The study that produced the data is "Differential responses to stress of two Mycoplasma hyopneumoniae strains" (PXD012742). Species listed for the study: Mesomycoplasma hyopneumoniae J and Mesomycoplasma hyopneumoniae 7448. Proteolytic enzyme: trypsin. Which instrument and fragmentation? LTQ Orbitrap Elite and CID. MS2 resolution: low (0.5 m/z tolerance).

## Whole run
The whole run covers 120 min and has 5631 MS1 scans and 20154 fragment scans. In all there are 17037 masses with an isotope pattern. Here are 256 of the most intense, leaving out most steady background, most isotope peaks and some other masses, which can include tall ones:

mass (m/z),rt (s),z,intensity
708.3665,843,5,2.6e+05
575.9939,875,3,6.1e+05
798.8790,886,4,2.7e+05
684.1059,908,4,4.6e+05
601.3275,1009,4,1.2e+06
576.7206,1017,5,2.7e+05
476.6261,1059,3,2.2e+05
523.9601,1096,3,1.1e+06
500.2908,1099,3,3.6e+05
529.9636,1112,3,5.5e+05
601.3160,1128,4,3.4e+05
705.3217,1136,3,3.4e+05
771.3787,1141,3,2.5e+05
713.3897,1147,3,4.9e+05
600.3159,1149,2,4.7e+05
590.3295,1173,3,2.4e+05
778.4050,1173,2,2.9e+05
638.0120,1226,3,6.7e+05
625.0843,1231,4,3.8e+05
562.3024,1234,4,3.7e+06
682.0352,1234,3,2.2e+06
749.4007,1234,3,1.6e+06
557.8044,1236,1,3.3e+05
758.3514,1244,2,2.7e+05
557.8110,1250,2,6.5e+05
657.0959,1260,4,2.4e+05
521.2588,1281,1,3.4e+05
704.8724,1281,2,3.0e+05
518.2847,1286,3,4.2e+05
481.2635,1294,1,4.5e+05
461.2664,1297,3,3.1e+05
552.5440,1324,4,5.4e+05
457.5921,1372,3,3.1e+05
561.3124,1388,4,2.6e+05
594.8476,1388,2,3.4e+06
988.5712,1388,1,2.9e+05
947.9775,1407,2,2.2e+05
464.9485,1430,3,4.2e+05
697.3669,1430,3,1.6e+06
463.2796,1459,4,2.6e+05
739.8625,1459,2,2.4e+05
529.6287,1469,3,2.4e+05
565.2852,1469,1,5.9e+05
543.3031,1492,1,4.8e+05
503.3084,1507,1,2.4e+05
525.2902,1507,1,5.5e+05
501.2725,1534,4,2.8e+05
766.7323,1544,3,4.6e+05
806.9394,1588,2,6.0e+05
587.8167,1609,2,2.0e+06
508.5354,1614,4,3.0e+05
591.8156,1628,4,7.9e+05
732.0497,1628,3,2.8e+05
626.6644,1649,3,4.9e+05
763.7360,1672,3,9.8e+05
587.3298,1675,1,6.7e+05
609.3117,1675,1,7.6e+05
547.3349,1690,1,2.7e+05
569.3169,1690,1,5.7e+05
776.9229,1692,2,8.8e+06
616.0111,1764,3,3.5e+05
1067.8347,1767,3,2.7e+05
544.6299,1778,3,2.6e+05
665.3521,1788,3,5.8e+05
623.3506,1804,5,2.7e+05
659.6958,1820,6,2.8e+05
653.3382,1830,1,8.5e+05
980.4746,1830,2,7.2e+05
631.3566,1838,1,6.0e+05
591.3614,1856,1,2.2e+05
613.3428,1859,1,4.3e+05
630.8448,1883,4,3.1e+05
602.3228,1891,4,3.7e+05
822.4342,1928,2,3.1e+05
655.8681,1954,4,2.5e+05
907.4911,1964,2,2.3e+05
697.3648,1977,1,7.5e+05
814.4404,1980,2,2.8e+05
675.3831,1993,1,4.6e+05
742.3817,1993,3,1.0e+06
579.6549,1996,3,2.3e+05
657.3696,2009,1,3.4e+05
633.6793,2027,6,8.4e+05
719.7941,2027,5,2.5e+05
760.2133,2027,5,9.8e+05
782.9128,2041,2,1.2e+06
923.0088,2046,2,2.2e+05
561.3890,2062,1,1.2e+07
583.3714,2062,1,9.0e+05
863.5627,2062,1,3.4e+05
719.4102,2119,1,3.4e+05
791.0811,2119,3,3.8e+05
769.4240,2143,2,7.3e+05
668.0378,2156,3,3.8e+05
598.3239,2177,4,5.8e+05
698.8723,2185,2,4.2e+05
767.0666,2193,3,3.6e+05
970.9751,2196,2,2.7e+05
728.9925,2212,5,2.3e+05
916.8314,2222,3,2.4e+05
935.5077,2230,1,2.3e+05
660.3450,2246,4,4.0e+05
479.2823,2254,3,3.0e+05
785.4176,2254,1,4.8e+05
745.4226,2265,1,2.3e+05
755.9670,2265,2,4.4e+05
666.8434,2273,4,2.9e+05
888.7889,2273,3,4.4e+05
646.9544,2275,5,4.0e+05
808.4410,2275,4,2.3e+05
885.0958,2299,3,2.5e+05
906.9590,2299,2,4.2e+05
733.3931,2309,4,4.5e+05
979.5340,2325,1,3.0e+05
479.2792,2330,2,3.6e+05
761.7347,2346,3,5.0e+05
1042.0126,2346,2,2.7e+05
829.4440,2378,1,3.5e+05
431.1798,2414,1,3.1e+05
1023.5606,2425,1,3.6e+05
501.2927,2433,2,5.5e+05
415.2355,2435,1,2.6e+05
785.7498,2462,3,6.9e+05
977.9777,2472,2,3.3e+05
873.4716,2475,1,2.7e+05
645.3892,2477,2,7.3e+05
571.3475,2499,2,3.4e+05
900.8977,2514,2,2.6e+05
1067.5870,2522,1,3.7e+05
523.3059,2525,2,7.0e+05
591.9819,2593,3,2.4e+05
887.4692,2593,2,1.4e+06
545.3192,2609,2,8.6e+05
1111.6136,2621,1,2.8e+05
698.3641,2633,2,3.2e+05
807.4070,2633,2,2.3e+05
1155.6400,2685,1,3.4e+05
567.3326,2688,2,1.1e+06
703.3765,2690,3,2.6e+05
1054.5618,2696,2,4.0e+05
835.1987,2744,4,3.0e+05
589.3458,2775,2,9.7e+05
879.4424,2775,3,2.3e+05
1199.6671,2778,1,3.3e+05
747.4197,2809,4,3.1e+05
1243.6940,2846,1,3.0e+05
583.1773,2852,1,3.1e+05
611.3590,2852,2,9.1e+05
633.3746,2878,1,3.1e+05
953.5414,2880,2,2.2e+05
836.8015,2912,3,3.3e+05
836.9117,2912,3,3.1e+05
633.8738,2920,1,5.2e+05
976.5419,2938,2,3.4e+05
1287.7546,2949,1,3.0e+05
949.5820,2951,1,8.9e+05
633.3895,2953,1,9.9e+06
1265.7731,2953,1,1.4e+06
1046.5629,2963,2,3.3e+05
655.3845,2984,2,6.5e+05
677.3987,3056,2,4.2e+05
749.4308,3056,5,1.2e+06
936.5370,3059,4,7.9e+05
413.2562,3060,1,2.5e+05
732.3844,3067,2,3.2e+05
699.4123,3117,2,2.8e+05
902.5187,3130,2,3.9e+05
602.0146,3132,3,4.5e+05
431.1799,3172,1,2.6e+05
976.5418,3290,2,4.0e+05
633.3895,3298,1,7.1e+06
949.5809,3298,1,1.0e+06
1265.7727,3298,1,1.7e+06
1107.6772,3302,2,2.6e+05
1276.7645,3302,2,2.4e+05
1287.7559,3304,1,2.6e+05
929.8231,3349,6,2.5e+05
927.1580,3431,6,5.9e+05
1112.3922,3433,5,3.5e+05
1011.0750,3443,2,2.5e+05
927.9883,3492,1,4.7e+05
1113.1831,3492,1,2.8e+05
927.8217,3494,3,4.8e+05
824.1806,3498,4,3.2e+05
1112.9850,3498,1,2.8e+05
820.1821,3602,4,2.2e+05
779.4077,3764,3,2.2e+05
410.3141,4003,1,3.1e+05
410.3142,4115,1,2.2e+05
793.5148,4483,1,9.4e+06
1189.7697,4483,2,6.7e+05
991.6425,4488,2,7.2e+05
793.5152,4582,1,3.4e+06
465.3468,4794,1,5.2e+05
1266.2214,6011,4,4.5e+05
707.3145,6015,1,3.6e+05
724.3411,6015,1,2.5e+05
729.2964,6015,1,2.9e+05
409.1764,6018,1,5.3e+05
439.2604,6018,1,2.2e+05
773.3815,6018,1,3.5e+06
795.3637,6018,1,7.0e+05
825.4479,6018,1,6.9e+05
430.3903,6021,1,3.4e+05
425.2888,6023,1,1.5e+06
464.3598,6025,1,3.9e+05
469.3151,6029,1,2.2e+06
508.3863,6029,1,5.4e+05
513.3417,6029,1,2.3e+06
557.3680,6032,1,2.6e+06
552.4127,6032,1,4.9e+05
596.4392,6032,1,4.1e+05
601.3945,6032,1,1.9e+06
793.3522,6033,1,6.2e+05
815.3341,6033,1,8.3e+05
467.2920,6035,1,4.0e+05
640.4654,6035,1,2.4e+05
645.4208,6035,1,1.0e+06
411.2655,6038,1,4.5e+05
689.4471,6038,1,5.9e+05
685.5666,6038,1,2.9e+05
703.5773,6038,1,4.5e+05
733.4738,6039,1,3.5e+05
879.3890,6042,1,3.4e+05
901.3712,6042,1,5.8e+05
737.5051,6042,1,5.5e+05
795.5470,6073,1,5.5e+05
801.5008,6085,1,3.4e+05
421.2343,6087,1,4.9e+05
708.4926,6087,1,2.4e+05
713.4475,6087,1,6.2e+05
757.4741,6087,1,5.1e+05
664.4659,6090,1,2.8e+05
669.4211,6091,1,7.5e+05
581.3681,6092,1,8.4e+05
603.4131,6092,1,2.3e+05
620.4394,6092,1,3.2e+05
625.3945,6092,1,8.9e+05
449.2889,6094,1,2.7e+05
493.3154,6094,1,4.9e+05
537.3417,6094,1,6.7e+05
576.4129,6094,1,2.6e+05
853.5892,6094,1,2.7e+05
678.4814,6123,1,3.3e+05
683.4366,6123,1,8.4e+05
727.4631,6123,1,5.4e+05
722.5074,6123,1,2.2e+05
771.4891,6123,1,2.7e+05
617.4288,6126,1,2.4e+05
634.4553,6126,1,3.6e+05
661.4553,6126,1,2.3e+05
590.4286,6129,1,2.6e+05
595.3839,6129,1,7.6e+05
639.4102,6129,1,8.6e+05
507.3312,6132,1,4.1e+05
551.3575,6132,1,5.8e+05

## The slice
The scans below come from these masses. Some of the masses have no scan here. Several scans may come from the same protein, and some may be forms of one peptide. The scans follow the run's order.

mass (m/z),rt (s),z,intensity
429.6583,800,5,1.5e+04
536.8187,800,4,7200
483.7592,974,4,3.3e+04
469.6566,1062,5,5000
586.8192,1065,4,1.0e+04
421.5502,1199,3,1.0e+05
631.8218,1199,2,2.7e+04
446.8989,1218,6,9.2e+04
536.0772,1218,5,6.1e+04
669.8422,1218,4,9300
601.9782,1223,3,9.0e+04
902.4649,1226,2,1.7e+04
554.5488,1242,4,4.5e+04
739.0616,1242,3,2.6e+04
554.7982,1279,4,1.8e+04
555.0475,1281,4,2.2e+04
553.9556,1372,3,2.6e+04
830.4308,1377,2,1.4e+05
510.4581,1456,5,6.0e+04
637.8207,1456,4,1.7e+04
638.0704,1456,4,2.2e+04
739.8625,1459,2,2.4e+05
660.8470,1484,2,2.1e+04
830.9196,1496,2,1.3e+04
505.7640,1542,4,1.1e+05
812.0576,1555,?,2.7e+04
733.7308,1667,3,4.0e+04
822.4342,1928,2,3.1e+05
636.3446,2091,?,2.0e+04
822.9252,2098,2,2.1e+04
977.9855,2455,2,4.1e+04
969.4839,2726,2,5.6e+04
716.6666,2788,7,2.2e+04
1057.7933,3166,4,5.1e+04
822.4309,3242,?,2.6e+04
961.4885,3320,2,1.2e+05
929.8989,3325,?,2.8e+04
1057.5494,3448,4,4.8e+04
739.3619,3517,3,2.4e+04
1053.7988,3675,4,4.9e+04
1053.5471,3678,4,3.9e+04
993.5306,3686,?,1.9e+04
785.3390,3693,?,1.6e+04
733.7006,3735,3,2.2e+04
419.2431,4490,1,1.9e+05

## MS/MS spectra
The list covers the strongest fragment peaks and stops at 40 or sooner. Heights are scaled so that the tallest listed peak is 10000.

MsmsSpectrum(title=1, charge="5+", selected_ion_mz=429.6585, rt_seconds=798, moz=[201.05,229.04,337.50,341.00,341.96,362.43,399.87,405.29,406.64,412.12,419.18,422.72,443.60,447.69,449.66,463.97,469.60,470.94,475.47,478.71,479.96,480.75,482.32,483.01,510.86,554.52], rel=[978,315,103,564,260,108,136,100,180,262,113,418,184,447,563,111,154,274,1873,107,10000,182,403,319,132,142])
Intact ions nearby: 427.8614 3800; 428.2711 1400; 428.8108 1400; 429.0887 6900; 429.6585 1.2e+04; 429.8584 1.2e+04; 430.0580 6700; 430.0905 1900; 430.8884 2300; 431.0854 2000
Fragment ions: 482.32 = y4, 412.12 = y11+++, 229.04 = b2, 479.96 = b13+++, 201.05 = a2
Assignment: DIERGQVIAKPKTIIPHTK (90%)
Protein: Elongation factor Tu (tuf, Q4A7K0)

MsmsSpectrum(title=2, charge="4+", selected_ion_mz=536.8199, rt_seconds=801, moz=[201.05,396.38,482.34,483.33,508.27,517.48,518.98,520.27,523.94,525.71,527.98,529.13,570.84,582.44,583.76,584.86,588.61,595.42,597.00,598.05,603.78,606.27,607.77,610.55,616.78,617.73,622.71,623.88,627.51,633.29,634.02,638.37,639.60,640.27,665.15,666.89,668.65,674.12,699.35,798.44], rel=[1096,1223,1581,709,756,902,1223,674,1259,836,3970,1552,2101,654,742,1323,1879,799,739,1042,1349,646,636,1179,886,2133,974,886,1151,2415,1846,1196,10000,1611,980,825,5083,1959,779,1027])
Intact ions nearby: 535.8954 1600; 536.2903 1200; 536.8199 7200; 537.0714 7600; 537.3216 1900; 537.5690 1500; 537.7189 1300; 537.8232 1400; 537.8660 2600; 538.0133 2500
Fragment ions: 482.34 = y4, 595.42 = y5, 617.73 = y11++, 674.12 = y12++, 639.60 = y17+++, 699.35 = b6, 798.44 = b7, 668.65 = b12++, 633.29 = b17+++, 666.89 = b18+++, 201.05 = a2
Assignment: DIERGQVIAKPKTIIPHTK (99%)
Protein: Elongation factor Tu (tuf, Q4A7K0)

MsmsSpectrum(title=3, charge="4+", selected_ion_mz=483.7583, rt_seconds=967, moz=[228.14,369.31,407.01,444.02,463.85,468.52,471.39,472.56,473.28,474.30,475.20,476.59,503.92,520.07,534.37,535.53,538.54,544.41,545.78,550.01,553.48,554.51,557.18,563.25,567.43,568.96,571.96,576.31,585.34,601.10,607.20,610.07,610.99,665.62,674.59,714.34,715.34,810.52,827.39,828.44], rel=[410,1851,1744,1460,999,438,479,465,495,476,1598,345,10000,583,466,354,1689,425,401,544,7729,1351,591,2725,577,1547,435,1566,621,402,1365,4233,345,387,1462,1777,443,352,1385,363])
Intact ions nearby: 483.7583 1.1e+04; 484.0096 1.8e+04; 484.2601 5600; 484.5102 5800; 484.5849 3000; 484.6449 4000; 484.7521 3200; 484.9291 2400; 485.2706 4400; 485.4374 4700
Fragment ions: 475.20 = y7++, 503.92 = y8++, 553.48 = y9++, 369.31 = y9+++, 610.07 = y10++, 407.01 = y10+++, 674.59 = y11++, 607.20 = y15+++, 228.14 = b2, 585.34 = b5, 714.34 = b6, 827.39 = b7, 463.85 = b8++, 715.34 = b6 isotope, 828.44 = b7 isotope
Assignment: LNEEVEIVGYREEPKK (90%)
Protein: Elongation factor Tu (tuf, Q4A7K0)

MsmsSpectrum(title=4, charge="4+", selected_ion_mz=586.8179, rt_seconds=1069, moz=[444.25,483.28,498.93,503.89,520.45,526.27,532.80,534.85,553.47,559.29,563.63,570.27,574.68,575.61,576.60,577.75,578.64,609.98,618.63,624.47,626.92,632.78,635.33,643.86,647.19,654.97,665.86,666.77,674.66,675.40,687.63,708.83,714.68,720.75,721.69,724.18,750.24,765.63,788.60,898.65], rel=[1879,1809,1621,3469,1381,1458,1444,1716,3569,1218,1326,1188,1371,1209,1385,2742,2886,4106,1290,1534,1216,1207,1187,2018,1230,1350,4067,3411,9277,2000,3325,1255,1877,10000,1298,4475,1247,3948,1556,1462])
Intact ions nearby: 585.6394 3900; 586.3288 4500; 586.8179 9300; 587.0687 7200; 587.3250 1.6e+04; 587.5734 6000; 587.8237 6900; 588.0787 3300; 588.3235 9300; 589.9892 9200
Compared with scan 3, the neutral mass is about 412.24 Da heavier. Recurring here: that scan's y8++, y9++, y10++ and y11++.
Fragment ions: 503.89 = y8++, 553.47 = y9++, 609.98 = y10++, 674.66 = y11++, 724.18 = y12++, 788.60 = y13++, 687.63 = y17+++, 720.75 = y18+++, 526.27 = b5, 898.65 = b8, 483.28 = y4-H2O or y12+++
Assignment: GQVKLNEEVEIVGYREEPKK (90%)
Protein: Elongation factor Tu (tuf, Q4A7K0)

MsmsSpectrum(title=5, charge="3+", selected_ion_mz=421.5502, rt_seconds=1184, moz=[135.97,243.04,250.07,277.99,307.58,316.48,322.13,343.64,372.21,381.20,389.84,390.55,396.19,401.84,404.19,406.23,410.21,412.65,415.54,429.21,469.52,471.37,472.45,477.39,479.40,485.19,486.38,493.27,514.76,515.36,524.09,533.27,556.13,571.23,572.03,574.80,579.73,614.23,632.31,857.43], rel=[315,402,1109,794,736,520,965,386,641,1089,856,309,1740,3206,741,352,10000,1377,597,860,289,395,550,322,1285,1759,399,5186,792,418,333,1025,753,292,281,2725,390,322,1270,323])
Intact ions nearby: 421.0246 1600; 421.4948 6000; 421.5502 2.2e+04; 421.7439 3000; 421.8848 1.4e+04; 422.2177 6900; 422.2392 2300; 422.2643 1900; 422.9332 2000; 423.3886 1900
Fragment ions: 322.13 = y2, 485.19 = y3, 632.31 = y4, 857.43 = y6, 429.21 = y6++, 493.27 = y7++, 574.80 = y8++, 277.99 = b2, 406.23 = b3, 389.84 = b6++, 471.37 = b7++, 250.07 = a2, 135.97 = imm. Y, 486.38 = y3 isotope
Assignment: NYKPQFYFR (99%)
Protein: Elongation factor Tu (tuf, Q4A7K0)

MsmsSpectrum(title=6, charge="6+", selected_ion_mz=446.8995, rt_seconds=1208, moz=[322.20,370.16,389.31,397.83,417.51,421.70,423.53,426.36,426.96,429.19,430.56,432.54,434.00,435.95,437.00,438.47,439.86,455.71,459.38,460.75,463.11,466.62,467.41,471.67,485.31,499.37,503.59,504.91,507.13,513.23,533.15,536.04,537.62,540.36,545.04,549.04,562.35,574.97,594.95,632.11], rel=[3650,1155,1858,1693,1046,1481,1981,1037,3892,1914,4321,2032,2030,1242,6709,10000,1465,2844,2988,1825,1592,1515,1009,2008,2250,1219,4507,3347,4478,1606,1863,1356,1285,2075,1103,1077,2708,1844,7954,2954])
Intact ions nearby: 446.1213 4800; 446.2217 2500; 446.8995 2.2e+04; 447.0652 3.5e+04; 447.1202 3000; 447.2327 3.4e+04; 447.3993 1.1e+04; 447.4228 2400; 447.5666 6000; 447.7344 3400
Fragment ions: 322.20 = y2, 485.31 = y3, 594.95 = y13+++, 397.83 = b7++
Assignment: KEEGGRHTPFFKNYKPQFYFR (99%)
Protein: Elongation factor Tu (tuf, Q4A7K0)

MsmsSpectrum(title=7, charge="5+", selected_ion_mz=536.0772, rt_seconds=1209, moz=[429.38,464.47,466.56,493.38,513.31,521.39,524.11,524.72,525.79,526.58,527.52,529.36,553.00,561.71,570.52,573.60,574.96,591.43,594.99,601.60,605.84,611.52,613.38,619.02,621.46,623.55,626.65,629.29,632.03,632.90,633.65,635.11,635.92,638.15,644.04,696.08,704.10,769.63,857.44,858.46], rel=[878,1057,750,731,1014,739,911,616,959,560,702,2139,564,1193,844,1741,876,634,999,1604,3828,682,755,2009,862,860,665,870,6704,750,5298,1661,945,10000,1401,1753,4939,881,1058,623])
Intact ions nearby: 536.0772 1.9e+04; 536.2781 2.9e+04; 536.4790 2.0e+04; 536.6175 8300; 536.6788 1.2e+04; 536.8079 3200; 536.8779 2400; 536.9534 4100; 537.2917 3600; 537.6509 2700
Against scan 5, this peptide measures about 1413.72 Da heavier. Recurring here: scan 5's y6, y6++, y7++ and y8++.
Fragment ions: 857.44 = y6, 429.38 = y6++, 493.38 = y7++, 574.96 = y8++, 696.08 = y10++, 464.47 = y10+++, 769.63 = y11++, 594.99 = y13+++, 570.52 = b10++, 644.04 = b11++, 632.03 = y9++ or y4, 858.46 = y6 isotope
Assignment: KEEGGRHTPFFKNYKPQFYFR (90%)
Protein: Elongation factor Tu (tuf, Q4A7K0)

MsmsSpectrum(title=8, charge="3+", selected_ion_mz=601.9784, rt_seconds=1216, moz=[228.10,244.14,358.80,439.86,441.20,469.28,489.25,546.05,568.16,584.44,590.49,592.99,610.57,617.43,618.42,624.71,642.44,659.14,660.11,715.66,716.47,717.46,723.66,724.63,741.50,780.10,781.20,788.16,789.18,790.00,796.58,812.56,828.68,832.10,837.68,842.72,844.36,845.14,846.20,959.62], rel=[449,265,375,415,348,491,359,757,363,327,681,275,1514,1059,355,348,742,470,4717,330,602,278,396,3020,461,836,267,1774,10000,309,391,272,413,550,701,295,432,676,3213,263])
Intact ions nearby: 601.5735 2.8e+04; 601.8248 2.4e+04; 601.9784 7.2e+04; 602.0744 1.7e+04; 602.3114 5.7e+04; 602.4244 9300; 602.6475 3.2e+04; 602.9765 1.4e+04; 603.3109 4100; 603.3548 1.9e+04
Compared with scan 3, this peptide measures about 128.09 Da lighter. The peaks in common include scan 3's b2. Moved by the same mass, divided by the ion's charge: that scan's y8++ to 439.86 (y7++ here), y9++ to 489.25 (y8++ here), y10++ to 546.05 (y9++ here), y11++ to 610.57 (y10++ here).
Fragment ions: 244.14 = y2, 439.86 = y7++, 489.25 = y8++, 546.05 = y9++, 610.57 = y10++, 660.11 = y11++, 724.63 = y12++, 789.18 = y13++, 846.20 = y14++, 228.10 = b2, 716.47 = b12++, 780.10 = y13-H2O++, 469.28 = b4-NH3
Assignment: LNEEVEIVGYREEPK (99%)
Protein: Elongation factor Tu (tuf, Q4A7K0)

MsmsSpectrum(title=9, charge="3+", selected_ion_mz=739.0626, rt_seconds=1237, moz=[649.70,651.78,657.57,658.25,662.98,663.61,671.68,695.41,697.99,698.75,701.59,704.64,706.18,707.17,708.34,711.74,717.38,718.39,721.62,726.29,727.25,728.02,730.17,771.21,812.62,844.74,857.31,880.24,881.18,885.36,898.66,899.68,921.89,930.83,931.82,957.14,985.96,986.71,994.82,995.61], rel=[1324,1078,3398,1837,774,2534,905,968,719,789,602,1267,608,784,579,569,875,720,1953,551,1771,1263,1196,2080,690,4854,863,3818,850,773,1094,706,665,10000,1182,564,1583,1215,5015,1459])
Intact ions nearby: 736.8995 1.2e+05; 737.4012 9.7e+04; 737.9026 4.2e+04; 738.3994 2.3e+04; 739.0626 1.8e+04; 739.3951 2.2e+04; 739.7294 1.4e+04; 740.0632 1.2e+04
Fragment ions: 649.70 = y12++, 707.17 = y13++, 771.21 = y15++, 844.74 = y16++, 880.24 = y17++, 930.83 = y18++, 994.82 = y19++, 663.61 = y19+++, 957.14 = b19++, 658.25 = b6-NH3
Assignment: NLQTAM(ox)AGDNAGVLLRGVDRK (99%)
Protein: Elongation factor Tu (tuf, Q4A7K0)

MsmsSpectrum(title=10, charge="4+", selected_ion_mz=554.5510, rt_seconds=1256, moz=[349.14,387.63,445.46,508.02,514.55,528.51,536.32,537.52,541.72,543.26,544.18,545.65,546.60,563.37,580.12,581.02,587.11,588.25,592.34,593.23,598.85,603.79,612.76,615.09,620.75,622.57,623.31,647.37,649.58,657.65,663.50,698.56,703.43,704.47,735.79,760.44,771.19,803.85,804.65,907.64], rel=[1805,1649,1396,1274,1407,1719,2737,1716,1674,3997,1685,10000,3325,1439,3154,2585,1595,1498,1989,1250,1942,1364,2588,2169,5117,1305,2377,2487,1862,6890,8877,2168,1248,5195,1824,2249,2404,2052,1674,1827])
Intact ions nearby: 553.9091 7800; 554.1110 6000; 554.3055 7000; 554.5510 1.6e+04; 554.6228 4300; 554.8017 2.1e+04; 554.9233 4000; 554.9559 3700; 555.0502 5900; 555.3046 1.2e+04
Same neutral mass as scan 9, in a different charge state and at about the same time. Recurring here: that scan's y12++, y15++ and y19+++.
Fragment ions: 592.34 = y11++, 649.58 = y12++, 735.79 = y14++, 771.19 = y15++, 514.55 = y15+++, 620.75 = y18+++, 663.50 = y19+++, 543.26 = b11-H2O++, 528.51 = y9++ or b5
Assignment: NLQTAM(ox)AGDNAGVLLRGVDRK (90%)
Protein: Elongation factor Tu (tuf, Q4A7K0)

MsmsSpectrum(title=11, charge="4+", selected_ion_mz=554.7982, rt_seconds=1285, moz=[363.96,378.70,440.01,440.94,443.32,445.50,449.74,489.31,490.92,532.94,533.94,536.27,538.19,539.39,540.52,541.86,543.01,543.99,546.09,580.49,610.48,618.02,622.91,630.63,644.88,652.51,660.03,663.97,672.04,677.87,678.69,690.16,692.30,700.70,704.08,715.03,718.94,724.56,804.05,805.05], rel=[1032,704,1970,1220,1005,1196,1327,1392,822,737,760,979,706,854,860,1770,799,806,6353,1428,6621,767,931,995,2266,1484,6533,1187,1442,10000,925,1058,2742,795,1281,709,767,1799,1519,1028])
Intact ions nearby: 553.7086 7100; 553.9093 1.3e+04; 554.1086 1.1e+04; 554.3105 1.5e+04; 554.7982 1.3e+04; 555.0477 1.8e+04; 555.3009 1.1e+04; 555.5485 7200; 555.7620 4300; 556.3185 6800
Against scan 4, the neutral mass is about 128.08 Da lighter. Shifted by that mass, divided by the ion's charge: scan 4's y9++ to 489.31 (y8++ here), y10++ to 546.09 (y9++ here), y11++ to 610.48 (y10++ here), y12++ to 660.03 (y11++ here), y13++ to 724.56 (y12++ here).
Fragment ions: 489.31 = y8++, 546.09 = y9++, 610.48 = y10++, 660.03 = y11++, 724.56 = y12++, 644.88 = y16+++, 677.87 = y17+++, 449.74 = b8++
Assignment: GQVKLNEEVEIVGYREEPK (90%)
Protein: Elongation factor Tu (tuf, Q4A7K0)

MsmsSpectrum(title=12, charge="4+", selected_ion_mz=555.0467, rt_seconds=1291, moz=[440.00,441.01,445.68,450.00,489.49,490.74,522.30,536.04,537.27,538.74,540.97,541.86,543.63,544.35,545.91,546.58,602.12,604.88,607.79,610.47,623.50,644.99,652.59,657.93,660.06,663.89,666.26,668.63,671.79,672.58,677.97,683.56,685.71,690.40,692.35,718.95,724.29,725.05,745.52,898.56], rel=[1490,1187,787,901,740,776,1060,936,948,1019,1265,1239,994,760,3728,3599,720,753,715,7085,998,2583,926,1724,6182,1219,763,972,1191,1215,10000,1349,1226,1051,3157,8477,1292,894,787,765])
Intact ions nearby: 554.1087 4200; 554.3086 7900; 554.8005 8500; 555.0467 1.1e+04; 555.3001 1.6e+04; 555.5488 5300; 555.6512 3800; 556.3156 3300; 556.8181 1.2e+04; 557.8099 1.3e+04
Fragment ions: 489.49 = y8++, 545.91 = y9++, 610.47 = y10++, 660.06 = y11++, 724.29 = y12++, 644.99 = y16+++, 677.97 = y17+++, 898.56 = b8, 450.00 = b8++
Assignment: GQVKLNEEVEIVGYREEPK at M+1 (90%); alternatively GQVKLN(deam)EEVEIVGYREEPK (5%)
The 1 Da shift has two readings: isotope or deamidation.
Protein: Elongation factor Tu (tuf, Q4A7K0)

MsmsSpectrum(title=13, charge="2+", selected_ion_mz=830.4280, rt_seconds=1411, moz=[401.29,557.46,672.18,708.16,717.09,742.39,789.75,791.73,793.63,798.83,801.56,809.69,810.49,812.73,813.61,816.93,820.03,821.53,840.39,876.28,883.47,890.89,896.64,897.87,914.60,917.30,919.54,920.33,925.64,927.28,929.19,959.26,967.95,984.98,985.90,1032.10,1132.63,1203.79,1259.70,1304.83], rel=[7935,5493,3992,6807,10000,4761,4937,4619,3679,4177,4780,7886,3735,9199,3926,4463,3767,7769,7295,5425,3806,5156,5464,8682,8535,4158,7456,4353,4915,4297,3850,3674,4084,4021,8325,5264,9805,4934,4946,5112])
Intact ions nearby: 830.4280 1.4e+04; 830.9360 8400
Fragment ions: 401.29 = y3, 557.46 = y5, 742.39 = y7, 914.60 = y9, 985.90 = y10, 1132.63 = y11, 1203.79 = y12, 1304.83 = y13, 717.09 = y14++, 1259.70 = b13, 821.53 = prec-H2O++
Assignment: NLQTAM(ox)AGDNAGVLLR (99%)
Protein: Elongation factor Tu (tuf, Q4A7K0)

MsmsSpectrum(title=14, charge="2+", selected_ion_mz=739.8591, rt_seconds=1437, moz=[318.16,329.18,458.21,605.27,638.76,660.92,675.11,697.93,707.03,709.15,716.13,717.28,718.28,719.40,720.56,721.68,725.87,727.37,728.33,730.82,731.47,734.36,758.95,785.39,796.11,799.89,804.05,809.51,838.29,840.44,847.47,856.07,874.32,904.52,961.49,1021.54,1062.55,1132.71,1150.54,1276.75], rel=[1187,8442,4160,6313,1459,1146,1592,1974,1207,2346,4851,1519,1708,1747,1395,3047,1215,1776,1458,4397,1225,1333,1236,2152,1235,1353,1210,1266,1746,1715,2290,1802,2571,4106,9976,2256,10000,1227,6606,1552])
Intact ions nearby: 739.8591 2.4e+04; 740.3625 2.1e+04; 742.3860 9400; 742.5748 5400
Fragment ions: 329.18 = y3, 458.21 = y4, 605.27 = y5, 734.36 = y6, 847.47 = y7, 904.52 = y8, 961.49 = y9, 1062.55 = y10, 1276.75 = y12, 638.76 = y12++, 318.16 = b3, 874.32 = b9, 1021.54 = b10, 1150.54 = b11, 727.37 = b8-H2O, 730.82 = prec-H2O++
Assignment: TTDVTGGIEFEPGR (99%)
Protein: Elongation factor Tu (tuf, Q4A7K0)

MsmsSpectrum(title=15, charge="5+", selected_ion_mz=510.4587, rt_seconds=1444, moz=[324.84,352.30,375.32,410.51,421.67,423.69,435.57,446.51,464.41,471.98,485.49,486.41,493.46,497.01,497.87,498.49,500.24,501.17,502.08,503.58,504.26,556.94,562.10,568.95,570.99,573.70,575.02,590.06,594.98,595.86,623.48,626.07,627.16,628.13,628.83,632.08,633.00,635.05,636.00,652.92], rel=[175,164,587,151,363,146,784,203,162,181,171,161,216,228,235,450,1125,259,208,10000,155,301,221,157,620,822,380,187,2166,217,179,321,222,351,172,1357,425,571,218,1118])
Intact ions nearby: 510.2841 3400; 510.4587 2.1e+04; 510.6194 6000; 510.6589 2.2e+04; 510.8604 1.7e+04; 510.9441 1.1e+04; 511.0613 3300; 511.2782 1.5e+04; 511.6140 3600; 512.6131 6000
Fragment ions: 594.98 = y13+++, 632.08 = y9++ or y4
Assignment: EEGGRHTPFFKNYKPQFYFR (90%)
Protein: Elongation factor Tu (tuf, Q4A7K0)

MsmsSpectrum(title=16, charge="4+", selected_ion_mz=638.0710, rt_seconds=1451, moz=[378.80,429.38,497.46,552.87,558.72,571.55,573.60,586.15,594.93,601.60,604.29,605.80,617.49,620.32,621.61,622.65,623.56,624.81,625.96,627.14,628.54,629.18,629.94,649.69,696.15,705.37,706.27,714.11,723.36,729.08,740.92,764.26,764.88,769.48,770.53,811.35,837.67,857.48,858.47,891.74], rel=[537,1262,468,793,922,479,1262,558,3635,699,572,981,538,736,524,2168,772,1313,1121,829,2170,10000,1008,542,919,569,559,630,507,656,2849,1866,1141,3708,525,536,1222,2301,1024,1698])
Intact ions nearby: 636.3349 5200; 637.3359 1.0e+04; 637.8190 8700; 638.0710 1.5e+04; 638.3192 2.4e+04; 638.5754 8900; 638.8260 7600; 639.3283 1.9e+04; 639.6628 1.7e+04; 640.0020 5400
Fragment ions: 857.48 = y6, 429.38 = y6++, 696.15 = y10++, 769.48 = y11++, 891.74 = y13++, 594.93 = y13+++, 628.54 = y14+++, 764.26 = y18+++, 837.67 = b14-H2O++, 858.47 = y6 isotope
Assignment: EEGGRHTPFFKNYKPQFYFR at M+1 (50%); alternatively EEGGRHTPFFKN(deam)YKPQFYFR (10%); alternatively something else (40%)
The 1 Da shift has two readings: isotope or deamidation.
Protein: Elongation factor Tu (tuf, Q4A7K0), if the peptide is right

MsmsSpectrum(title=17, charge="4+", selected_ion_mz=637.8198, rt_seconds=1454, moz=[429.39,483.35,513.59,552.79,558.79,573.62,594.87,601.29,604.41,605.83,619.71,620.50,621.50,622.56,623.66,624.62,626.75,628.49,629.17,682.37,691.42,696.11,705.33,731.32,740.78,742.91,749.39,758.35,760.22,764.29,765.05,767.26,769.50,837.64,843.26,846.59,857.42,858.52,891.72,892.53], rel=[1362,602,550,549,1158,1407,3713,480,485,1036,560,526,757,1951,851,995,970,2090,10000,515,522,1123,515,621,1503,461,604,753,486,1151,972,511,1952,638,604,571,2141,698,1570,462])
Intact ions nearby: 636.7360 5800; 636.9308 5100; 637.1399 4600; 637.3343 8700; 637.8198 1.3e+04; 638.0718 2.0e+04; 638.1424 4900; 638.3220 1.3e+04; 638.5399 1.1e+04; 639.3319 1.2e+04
Compared with scan 7, the neutral mass is about 128.10 Da lighter. Recurring here: scan 7's y6, y6++, y10++, y11++ and y13+++.
Fragment ions: 857.42 = y6, 429.39 = y6++, 696.11 = y10++, 769.50 = y11++, 891.72 = y13++, 594.87 = y13+++, 628.49 = y14+++, 764.29 = y18+++, 767.26 = b7, 749.39 = b7-H2O, 858.52 = y6 isotope
Assignment: EEGGRHTPFFKNYKPQFYFR (90%)
Protein: Elongation factor Tu (tuf, Q4A7K0)

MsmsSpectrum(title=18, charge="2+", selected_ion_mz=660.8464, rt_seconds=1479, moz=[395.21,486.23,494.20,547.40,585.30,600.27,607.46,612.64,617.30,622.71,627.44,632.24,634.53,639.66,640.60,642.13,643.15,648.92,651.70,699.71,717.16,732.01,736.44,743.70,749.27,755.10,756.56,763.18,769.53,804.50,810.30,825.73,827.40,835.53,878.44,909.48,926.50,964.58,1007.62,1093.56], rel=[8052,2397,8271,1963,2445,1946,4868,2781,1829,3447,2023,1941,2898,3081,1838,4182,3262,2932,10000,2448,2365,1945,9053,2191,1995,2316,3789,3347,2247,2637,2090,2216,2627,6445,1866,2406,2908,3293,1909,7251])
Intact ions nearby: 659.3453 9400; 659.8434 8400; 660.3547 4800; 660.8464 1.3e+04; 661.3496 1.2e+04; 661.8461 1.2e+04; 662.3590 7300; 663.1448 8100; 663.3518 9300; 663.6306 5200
Fragment ions: 395.21 = y3, 494.20 = y4, 607.46 = y5, 736.44 = y6, 835.53 = y7, 964.58 = y8, 1093.56 = y9, 547.40 = y9++, 486.23 = b4, 585.30 = b5, 827.40 = b7, 926.50 = b8, 909.48 = b8-NH3, 651.70 = prec-H2O++
Assignment: LNEEVEIVGYR (99%)
Protein: Elongation factor Tu (tuf, Q4A7K0)

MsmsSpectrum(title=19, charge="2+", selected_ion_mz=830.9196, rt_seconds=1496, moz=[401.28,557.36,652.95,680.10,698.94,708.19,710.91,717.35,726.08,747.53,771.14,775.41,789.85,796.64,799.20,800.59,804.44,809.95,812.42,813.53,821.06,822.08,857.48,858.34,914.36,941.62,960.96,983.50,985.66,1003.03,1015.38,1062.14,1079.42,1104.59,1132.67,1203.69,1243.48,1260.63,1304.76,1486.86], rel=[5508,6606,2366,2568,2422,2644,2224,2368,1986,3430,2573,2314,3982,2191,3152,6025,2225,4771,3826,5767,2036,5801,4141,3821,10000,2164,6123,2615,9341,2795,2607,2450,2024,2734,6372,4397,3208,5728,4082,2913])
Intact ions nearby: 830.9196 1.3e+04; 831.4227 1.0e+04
Relative to scan 13, the neutral mass is about 0.98 Da heavier. Shared peaks include scan 13's y3, y5, y9, y10, y11, y12, y13 and y14++.
Fragment ions: 401.28 = y3, 557.36 = y5, 857.48 = y8, 914.36 = y9, 985.66 = y10, 1132.67 = y11, 1203.69 = y12, 1304.76 = y13, 652.95 = y13++, 717.35 = y14++, 747.53 = b7, 804.44 = b8, 1104.59 = b11, 1260.63 = b13, 1486.86 = b15, 1015.38 = b10-H2O, 822.08 = prec-H2O++
Assignment: NLQ(deam)TAM(ox)AGDNAGVLLR (50%); alternatively N(deam)LQTAM(ox)AGDNAGVLLR (45%)
Positional isomers that this scan does not fully resolve.
Protein: Elongation factor Tu (tuf, Q4A7K0)

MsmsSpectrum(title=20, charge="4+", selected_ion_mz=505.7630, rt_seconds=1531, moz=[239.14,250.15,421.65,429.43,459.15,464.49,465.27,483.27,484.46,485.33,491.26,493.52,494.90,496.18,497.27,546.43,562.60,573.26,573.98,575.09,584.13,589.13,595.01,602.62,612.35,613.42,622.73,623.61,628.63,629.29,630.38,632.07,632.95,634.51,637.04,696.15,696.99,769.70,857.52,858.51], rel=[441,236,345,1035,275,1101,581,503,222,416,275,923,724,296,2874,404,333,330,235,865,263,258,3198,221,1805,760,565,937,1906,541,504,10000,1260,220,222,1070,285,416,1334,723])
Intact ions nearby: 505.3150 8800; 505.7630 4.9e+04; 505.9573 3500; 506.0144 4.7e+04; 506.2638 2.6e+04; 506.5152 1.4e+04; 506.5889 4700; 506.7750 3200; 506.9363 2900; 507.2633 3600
Relative to scan 17, the neutral mass is about 528.23 Da lighter. The peaks in common include scan 17's y6, y6++, y10++, y13+++ and y14+++. Shifted by that mass: that scan's b7 to 239.14 (b2 here).
Fragment ions: 485.33 = y3, 857.52 = y6, 429.43 = y6++, 493.52 = y7++, 575.09 = y8++, 632.07 = y9++, 696.15 = y10++, 464.49 = y10+++, 595.01 = y13+++, 628.63 = y14+++, 239.14 = b2, 483.27 = b4, 612.35 = b5-H2O, 484.46 = b4 isotope, 613.42 = b5-H2O isotope, 858.51 = y6 isotope
Assignment: HTPFFKNYKPQFYFR (99%)
Protein: Elongation factor Tu (tuf, Q4A7K0)

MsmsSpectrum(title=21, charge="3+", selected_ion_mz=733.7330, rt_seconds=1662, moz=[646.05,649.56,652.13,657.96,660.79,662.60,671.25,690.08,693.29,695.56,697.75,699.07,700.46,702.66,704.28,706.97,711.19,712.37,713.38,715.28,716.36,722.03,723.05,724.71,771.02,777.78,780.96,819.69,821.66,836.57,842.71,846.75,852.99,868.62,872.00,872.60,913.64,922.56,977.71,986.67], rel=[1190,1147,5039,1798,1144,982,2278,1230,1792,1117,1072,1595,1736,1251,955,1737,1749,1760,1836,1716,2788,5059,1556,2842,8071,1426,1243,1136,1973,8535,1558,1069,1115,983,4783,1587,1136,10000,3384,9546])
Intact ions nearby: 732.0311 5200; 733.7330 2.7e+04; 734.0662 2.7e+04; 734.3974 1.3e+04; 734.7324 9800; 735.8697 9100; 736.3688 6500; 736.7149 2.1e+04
Against scan 9, this peptide measures about 15.99 Da lighter. Recurring here: that scan's y12++, y13++ and y15++. Shifted by that mass, divided by the ion's charge: scan 9's y16++ to 836.57, y17++ to 872.00, y18++ to 922.56, y19++ to 986.67.
Fragment ions: 649.56 = y12++, 706.97 = y13++, 771.02 = y15++, 836.57 = y16++, 872.00 = y17++, 922.56 = y18++, 986.67 = y19++, 712.37 = b7-H2O or y6-H2O, 713.38 = b7-NH3 or y6-NH3
Assignment: NLQTAMAGDNAGVLLRGVDRK (90%)
Protein: Elongation factor Tu (tuf, Q4A7K0)

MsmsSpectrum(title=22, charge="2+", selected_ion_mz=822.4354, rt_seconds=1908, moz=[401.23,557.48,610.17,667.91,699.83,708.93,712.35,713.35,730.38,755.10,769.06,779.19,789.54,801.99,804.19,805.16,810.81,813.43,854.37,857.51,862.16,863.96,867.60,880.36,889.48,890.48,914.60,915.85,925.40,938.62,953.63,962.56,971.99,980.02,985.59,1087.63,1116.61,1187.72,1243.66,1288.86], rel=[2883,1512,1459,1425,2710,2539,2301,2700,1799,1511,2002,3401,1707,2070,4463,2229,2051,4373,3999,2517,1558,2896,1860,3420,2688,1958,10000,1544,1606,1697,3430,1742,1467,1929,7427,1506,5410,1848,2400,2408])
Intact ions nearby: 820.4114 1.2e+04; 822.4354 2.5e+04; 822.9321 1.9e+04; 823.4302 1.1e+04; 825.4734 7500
Compared with scan 13, the neutral mass is about 15.99 Da lighter. Recurring here: that scan's y3, y5, y9 and y10. Shifted by that mass, divided by the ion's charge: scan 13's b13 to 1243.66, y11 to 1116.61, y12 to 1187.72, y14++ to 708.93.
Fragment ions: 401.23 = y3, 557.48 = y5, 857.51 = y8, 914.60 = y9, 985.59 = y10, 1116.61 = y11, 1187.72 = y12, 708.93 = y14++, 730.38 = b7, 1087.63 = b11, 1243.66 = b13, 712.35 = b7-H2O, 713.35 = b7-NH3, 813.43 = prec-H2O++
Assignment: NLQTAMAGDNAGVLLR (99%)
Protein: Elongation factor Tu (tuf, Q4A7K0)

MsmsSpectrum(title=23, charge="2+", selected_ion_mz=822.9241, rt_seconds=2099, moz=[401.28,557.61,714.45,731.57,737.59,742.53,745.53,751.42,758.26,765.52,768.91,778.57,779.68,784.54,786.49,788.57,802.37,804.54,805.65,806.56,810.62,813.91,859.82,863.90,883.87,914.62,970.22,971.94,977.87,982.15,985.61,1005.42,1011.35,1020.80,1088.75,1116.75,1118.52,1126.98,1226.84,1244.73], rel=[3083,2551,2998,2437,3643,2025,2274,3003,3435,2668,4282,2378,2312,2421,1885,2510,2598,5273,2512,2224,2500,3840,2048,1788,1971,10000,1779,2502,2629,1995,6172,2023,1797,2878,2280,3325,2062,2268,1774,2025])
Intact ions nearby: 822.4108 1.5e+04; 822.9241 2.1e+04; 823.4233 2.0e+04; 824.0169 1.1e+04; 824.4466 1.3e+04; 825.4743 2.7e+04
Compared with scan 22, the neutral mass is about 0.98 Da heavier. Shared peaks include scan 22's y3, y5, y9, y10 and y11.
Fragment ions: 401.28 = y3, 557.61 = y5, 742.53 = y7, 914.62 = y9, 985.61 = y10, 1116.75 = y11, 765.52 = y15++, 731.57 = b7, 788.57 = b8, 1088.75 = b11, 1244.73 = b13, 714.45 = b7-NH3, 1226.84 = b13-H2O, 813.91 = prec-H2O++
Assignment: N(deam)LQTAMAGDNAGVLLR (55%); alternatively NLQ(deam)TAMAGDNAGVLLR (45%)
Positional isomers that this scan does not fully resolve.
Protein: Elongation factor Tu (tuf, Q4A7K0)

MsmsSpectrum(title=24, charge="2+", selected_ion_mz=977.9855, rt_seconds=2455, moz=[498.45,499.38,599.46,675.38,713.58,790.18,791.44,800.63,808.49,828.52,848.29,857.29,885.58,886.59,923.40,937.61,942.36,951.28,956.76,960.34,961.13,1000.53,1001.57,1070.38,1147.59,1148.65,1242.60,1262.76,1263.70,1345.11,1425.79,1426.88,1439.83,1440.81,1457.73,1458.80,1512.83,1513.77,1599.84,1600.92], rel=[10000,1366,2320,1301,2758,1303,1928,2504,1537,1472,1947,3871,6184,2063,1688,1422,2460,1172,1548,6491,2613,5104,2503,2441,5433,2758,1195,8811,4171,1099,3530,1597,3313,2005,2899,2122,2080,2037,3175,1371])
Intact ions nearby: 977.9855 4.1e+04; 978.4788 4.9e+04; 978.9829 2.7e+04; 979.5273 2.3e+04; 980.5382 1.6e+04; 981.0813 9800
Fragment ions: 498.45 = y4, 599.46 = y5, 713.58 = y6, 828.52 = y7, 885.58 = y8, 1000.53 = y9, 1147.59 = y10, 1262.76 = y11, 1425.79 = y12, 1512.83 = y13, 1599.84 = y14, 800.63 = y14++, 857.29 = y15++, 808.49 = b7, 1242.60 = b11, 1457.73 = b13, 675.38 = b6-H2O, 937.61 = b8-H2O, 791.44 = b7-NH3 or y14-H2O++, 499.38 = y4 isotope, 886.59 = y8 isotope, 1001.57 = y9 isotope, 1148.65 = y10 isotope, 1263.70 = y11 isotope, 1426.88 = y12 isotope, 1458.80 = b13 isotope, 1513.77 = y13 isotope, 1600.92 = y14 isotope
Assignment: ELLSSYDFDGDNTPIIR (99%)
Protein: Elongation factor Tu (tuf, Q4A7K0)

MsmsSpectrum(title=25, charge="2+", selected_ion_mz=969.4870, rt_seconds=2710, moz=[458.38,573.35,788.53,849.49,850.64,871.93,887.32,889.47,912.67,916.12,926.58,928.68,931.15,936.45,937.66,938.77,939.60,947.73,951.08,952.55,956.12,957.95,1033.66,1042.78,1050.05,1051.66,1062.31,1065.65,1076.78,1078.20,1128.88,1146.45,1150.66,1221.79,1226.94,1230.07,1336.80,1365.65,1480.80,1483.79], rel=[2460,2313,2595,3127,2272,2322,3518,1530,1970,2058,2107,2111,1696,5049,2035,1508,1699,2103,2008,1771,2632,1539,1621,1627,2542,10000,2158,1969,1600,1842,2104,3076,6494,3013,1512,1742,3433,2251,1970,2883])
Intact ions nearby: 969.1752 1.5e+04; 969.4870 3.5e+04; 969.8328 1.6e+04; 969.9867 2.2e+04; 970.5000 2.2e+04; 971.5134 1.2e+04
Fragment ions: 458.38 = y4, 573.35 = y5, 849.49 = y7, 936.45 = y8, 1051.66 = y9, 1150.66 = y10, 1221.79 = y11, 1336.80 = y12, 1483.79 = y13, 788.53 = b7, 887.32 = b8, 1365.65 = b12, 1480.80 = b13, 1033.66 = y9-H2O
Assignment: VLELM(ox)DAVDSYIDSPVR (99%)
Protein: Elongation factor Tu (tuf, Q4A7K0)

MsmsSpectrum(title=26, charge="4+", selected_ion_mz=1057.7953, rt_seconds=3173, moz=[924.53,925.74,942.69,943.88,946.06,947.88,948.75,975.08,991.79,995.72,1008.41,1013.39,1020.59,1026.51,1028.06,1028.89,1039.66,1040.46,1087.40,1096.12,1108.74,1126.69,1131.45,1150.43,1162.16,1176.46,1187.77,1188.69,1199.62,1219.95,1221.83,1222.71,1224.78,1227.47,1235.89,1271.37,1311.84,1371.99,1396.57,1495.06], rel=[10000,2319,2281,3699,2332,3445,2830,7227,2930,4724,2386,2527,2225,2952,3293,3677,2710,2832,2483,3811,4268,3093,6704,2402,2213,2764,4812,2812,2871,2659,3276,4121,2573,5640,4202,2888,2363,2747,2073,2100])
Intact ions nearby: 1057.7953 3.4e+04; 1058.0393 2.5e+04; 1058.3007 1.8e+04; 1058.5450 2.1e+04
Fragment ions: 942.69 = y9, 1013.39 = y10, 1126.69 = y11, 1199.62 = y33+++, 1271.37 = y36+++, 1150.43 = b11, 975.08 = b18++, 1495.06 = b28++
Assignment: TTDVTGGIEFEPGREM(ox)VIPGDNVDLTVELIAPIAVEQGTK at M+1 (45%); alternatively TTDVTGGIEFEPGREM(ox)VIPGDN(deam)VDLTVELIAPIAVEQGTK (15%); alternatively something else (40%)
The 1 Da shift has two readings: isotope or deamidation.
Protein: Elongation factor Tu (tuf, Q4A7K0), if the peptide is right

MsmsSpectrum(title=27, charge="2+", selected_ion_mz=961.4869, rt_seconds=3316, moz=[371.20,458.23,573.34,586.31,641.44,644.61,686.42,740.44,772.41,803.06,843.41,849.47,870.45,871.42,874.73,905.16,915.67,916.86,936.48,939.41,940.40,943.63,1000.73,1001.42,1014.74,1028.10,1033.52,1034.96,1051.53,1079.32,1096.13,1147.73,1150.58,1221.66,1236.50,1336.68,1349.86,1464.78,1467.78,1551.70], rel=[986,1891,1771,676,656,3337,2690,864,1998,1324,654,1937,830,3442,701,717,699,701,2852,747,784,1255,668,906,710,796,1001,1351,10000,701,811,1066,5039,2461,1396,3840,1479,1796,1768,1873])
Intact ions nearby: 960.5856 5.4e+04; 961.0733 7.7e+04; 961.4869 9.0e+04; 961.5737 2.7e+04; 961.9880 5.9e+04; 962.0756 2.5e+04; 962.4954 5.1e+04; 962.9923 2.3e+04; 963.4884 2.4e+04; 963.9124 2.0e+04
Relative to scan 25, this peptide measures about 16.00 Da lighter. Recurring here: that scan's y4, y5, y7, y8, y9, y10, y11 and y12. Moved by the same mass: that scan's b7 to 772.41, b8 to 871.42, b12 to 1349.86, b13 to 1464.78, y13 to 1467.78.
Fragment ions: 371.20 = y3, 458.23 = y4, 573.34 = y5, 686.42 = y6, 849.47 = y7, 936.48 = y8, 1051.53 = y9, 1150.58 = y10, 1221.66 = y11, 1336.68 = y12, 1467.78 = y13, 586.31 = b5, 772.41 = b7, 871.42 = b8, 1236.50 = b11, 1349.86 = b12, 1464.78 = b13, 1551.70 = b14, 1033.52 = y9-H2O, 843.41 = a8
Assignment: VLELMDAVDSYIDSPVR (99%)
Protein: Elongation factor Tu (tuf, Q4A7K0)

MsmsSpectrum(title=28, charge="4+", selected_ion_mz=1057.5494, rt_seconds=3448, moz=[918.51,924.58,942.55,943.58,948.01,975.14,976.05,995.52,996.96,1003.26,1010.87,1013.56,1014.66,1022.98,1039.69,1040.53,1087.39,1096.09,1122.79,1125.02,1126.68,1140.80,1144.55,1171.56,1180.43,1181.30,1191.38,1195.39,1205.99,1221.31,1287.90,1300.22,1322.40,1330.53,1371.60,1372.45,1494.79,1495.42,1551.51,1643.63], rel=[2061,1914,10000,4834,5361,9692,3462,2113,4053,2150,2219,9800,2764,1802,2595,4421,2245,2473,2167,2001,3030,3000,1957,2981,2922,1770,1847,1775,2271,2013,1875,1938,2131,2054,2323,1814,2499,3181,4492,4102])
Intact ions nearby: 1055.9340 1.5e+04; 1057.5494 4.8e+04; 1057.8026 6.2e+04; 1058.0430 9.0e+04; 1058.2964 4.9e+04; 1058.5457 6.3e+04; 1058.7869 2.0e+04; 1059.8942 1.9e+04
Fragment ions: 942.55 = y9, 1013.56 = y10, 1126.68 = y11, 918.51 = b17++, 975.14 = b18++, 1330.53 = b25++, 1494.79 = b28++, 1551.51 = b29++, 1643.63 = b31++, 924.58 = y9-H2O, 995.52 = y10-H2O, 943.58 = y9 isotope, 1014.66 = y10 isotope
Assignment: TTDVTGGIEFEPGREM(ox)VIPGDNVDLTVELIAPIAVEQGTK (55%); alternatively something else (45%)
Protein: Elongation factor Tu (tuf, Q4A7K0), if the peptide is right

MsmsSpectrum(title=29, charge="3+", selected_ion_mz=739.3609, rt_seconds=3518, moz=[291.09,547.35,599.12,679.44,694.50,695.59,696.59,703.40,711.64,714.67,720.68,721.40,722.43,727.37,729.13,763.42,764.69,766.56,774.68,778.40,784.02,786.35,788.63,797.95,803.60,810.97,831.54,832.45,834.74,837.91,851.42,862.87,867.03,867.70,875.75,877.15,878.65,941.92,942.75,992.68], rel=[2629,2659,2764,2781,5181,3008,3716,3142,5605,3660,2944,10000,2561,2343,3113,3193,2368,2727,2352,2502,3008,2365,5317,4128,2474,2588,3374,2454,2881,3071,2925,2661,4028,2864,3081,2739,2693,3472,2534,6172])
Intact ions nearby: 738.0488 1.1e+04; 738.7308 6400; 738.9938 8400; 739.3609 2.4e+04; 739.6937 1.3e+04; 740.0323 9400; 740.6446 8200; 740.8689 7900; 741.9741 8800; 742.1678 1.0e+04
Fragment ions: 547.35 = y5, 694.50 = y6, 711.64 = b12++, 834.74 = b14++, 941.92 = b16++, 992.68 = b17++, 599.12 = b5-H2O, 695.59 = y6 isotope
Assignment: EM(ox)DKPFLMAVEDVFTITGR at M+1 (30%); alternatively EMDKPFLM(ox)AVEDVFTITGR at M+1 (15%); alternatively something else (55%)
Positional isomers that this scan does not fully resolve.
Protein: Elongation factor Tu (tuf, Q4A7K0), if the peptide is right

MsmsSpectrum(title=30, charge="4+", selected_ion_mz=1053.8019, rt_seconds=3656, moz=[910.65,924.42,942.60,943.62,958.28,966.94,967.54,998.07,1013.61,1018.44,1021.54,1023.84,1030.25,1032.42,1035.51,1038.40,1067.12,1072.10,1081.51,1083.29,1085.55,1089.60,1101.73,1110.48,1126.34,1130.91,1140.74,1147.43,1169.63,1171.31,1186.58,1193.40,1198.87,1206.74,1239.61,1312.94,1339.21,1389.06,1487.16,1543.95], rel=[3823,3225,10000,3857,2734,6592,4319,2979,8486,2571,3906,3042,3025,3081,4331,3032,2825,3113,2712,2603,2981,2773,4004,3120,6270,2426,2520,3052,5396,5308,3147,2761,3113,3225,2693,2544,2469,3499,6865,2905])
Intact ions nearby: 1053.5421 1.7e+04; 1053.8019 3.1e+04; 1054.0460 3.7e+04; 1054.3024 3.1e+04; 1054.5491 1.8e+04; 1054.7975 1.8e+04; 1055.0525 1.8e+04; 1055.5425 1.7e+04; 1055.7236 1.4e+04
Fragment ions: 942.60 = y9, 1013.61 = y10, 1239.61 = y12, 1021.54 = b10, 910.65 = b17++, 1101.73 = b21++, 1487.16 = b28++, 943.62 = y9 isotope
Assignment: TTDVTGGIEFEPGREMVIPGDNVDLTVELIAPIAVEQGTK at M+1 (40%); alternatively TTDVTGGIEFEPGREMVIPGDN(deam)VDLTVELIAPIAVEQGTK (20%); alternatively something else (40%)
The 1 Da shift has two readings: isotope or deamidation.
Protein: Elongation factor Tu (tuf, Q4A7K0), if the peptide is right

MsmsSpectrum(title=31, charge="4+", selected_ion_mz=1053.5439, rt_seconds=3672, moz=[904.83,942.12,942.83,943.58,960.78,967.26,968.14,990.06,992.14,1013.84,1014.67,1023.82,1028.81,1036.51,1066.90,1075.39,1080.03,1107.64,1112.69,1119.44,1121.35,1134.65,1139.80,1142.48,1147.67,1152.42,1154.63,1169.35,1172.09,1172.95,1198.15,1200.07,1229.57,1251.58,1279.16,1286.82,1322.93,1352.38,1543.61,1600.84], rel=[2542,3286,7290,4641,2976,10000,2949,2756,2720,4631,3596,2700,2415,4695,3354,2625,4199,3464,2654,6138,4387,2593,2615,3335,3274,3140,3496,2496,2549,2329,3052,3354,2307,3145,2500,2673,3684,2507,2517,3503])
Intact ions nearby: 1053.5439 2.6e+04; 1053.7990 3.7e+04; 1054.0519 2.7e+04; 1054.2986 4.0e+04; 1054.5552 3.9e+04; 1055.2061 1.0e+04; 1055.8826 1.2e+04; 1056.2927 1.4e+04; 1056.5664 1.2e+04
Fragment ions: 942.83 = y9, 1013.84 = y10, 967.26 = b18++, 1543.61 = b29++, 1286.82 = b13-H2O, 1014.67 = y10 isotope
Assignment: TTDVTGGIEFEPGREMVIPGDNVDLTVELIAPIAVEQGTK (60%); alternatively something else (40%)
Protein: Elongation factor Tu (tuf, Q4A7K0), if the peptide is right

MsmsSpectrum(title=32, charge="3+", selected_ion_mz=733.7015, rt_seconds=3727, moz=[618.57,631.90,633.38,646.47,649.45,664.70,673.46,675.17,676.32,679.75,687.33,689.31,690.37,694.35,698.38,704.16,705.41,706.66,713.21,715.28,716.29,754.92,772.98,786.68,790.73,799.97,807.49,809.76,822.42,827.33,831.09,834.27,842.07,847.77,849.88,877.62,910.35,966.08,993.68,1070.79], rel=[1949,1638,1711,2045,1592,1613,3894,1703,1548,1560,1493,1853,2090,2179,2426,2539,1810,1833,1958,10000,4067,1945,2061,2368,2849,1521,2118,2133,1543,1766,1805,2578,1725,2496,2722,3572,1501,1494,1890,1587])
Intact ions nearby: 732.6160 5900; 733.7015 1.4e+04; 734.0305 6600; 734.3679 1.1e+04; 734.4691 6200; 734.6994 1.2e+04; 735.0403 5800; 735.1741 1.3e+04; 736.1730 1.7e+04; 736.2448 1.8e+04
Fragment ions: 694.35 = y6, 799.97 = y14++, 646.47 = b11++, 704.16 = b12++, 877.62 = b15++
Assignment: EMDKPFLMAVEDVFTITGR (90%)
Protein: Elongation factor Tu (tuf, Q4A7K0)

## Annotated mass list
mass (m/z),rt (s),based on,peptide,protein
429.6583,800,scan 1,DIERGQVIAKPKTIIPHTK,tuf
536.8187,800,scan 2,DIERGQVIAKPKTIIPHTK,tuf
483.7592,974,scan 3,LNEEVEIVGYREEPKK,tuf
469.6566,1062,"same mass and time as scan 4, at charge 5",GQVKLNEEVEIVGYREEPKK,tuf
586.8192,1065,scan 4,GQVKLNEEVEIVGYREEPKK,tuf
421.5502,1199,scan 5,NYKPQFYFR,tuf
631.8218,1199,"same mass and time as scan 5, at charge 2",NYKPQFYFR,tuf
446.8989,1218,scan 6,KEEGGRHTPFFKNYKPQFYFR,tuf
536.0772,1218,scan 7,KEEGGRHTPFFKNYKPQFYFR,tuf
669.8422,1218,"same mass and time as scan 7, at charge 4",KEEGGRHTPFFKNYKPQFYFR,tuf
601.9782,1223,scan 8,LNEEVEIVGYREEPK,tuf
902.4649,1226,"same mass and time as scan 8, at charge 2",LNEEVEIVGYREEPK,tuf
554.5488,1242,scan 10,NLQTAM(ox)AGDNAGVLLRGVDRK,tuf
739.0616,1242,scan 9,NLQTAM(ox)AGDNAGVLLRGVDRK,tuf
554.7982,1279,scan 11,GQVKLNEEVEIVGYREEPK,tuf
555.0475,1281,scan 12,GQVKLNEEVEIVGYREEPK at M+1,tuf
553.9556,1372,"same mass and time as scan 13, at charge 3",NLQTAM(ox)AGDNAGVLLR,tuf
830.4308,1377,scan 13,NLQTAM(ox)AGDNAGVLLR,tuf
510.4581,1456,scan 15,EEGGRHTPFFKNYKPQFYFR,tuf
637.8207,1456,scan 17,EEGGRHTPFFKNYKPQFYFR,tuf
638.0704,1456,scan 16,EEGGRHTPFFKNYKPQFYFR at M+1 (uncertain),"tuf, if the peptide is right"
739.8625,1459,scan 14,TTDVTGGIEFEPGR,tuf
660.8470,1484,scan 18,LNEEVEIVGYR,tuf
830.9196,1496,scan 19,NLQ(deam)TAM(ox)AGDNAGVLLR (site uncertain),tuf
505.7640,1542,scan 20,HTPFFKNYKPQFYFR,tuf
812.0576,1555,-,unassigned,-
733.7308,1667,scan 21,NLQTAMAGDNAGVLLRGVDRK,tuf
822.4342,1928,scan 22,NLQTAMAGDNAGVLLR,tuf
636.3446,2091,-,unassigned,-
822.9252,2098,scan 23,N(deam)LQTAMAGDNAGVLLR (site uncertain),tuf
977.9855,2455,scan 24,ELLSSYDFDGDNTPIIR,tuf
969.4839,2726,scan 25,VLELM(ox)DAVDSYIDSPVR,tuf
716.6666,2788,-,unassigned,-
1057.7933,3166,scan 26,TTDVTGGIEFEPGREM(ox)VIPGDNVDLTVELIAPIAVEQGTK at M+1 (only a guess),"tuf, if the peptide is right"
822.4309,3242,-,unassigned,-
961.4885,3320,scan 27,VLELMDAVDSYIDSPVR,tuf
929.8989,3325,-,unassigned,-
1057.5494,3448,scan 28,TTDVTGGIEFEPGREM(ox)VIPGDNVDLTVELIAPIAVEQGTK (uncertain),"tuf, if the peptide is right"
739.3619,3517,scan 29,EM(ox)DKPFLMAVEDVFTITGR at M+1 (only a guess),"tuf, if the peptide is right"
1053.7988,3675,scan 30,TTDVTGGIEFEPGREMVIPGDNVDLTVELIAPIAVEQGTK at M+1 (only a guess),"tuf, if the peptide is right"
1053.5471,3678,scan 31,TTDVTGGIEFEPGREMVIPGDNVDLTVELIAPIAVEQGTK (uncertain),"tuf, if the peptide is right"
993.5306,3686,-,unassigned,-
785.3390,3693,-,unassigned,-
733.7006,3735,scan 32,EMDKPFLMAVEDVFTITGR,tuf
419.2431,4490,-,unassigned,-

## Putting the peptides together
- Scans 1, 2, 3, 4, 5, 6, 7, 8, 9, 10, 11, 12, 13, 14, 15, 17, 18, 19, 20, 21, 22, 23, 24, 25, 27 and 32: 16 peptides of Elongation factor Tu (tuf, Q4A7K0). These scans cover residues 163-179, 196-231, 242-261, 273-312 and 322-356 of its 402 residues. Scans 16, 26, 28, 29, 30 and 31 may belong here too.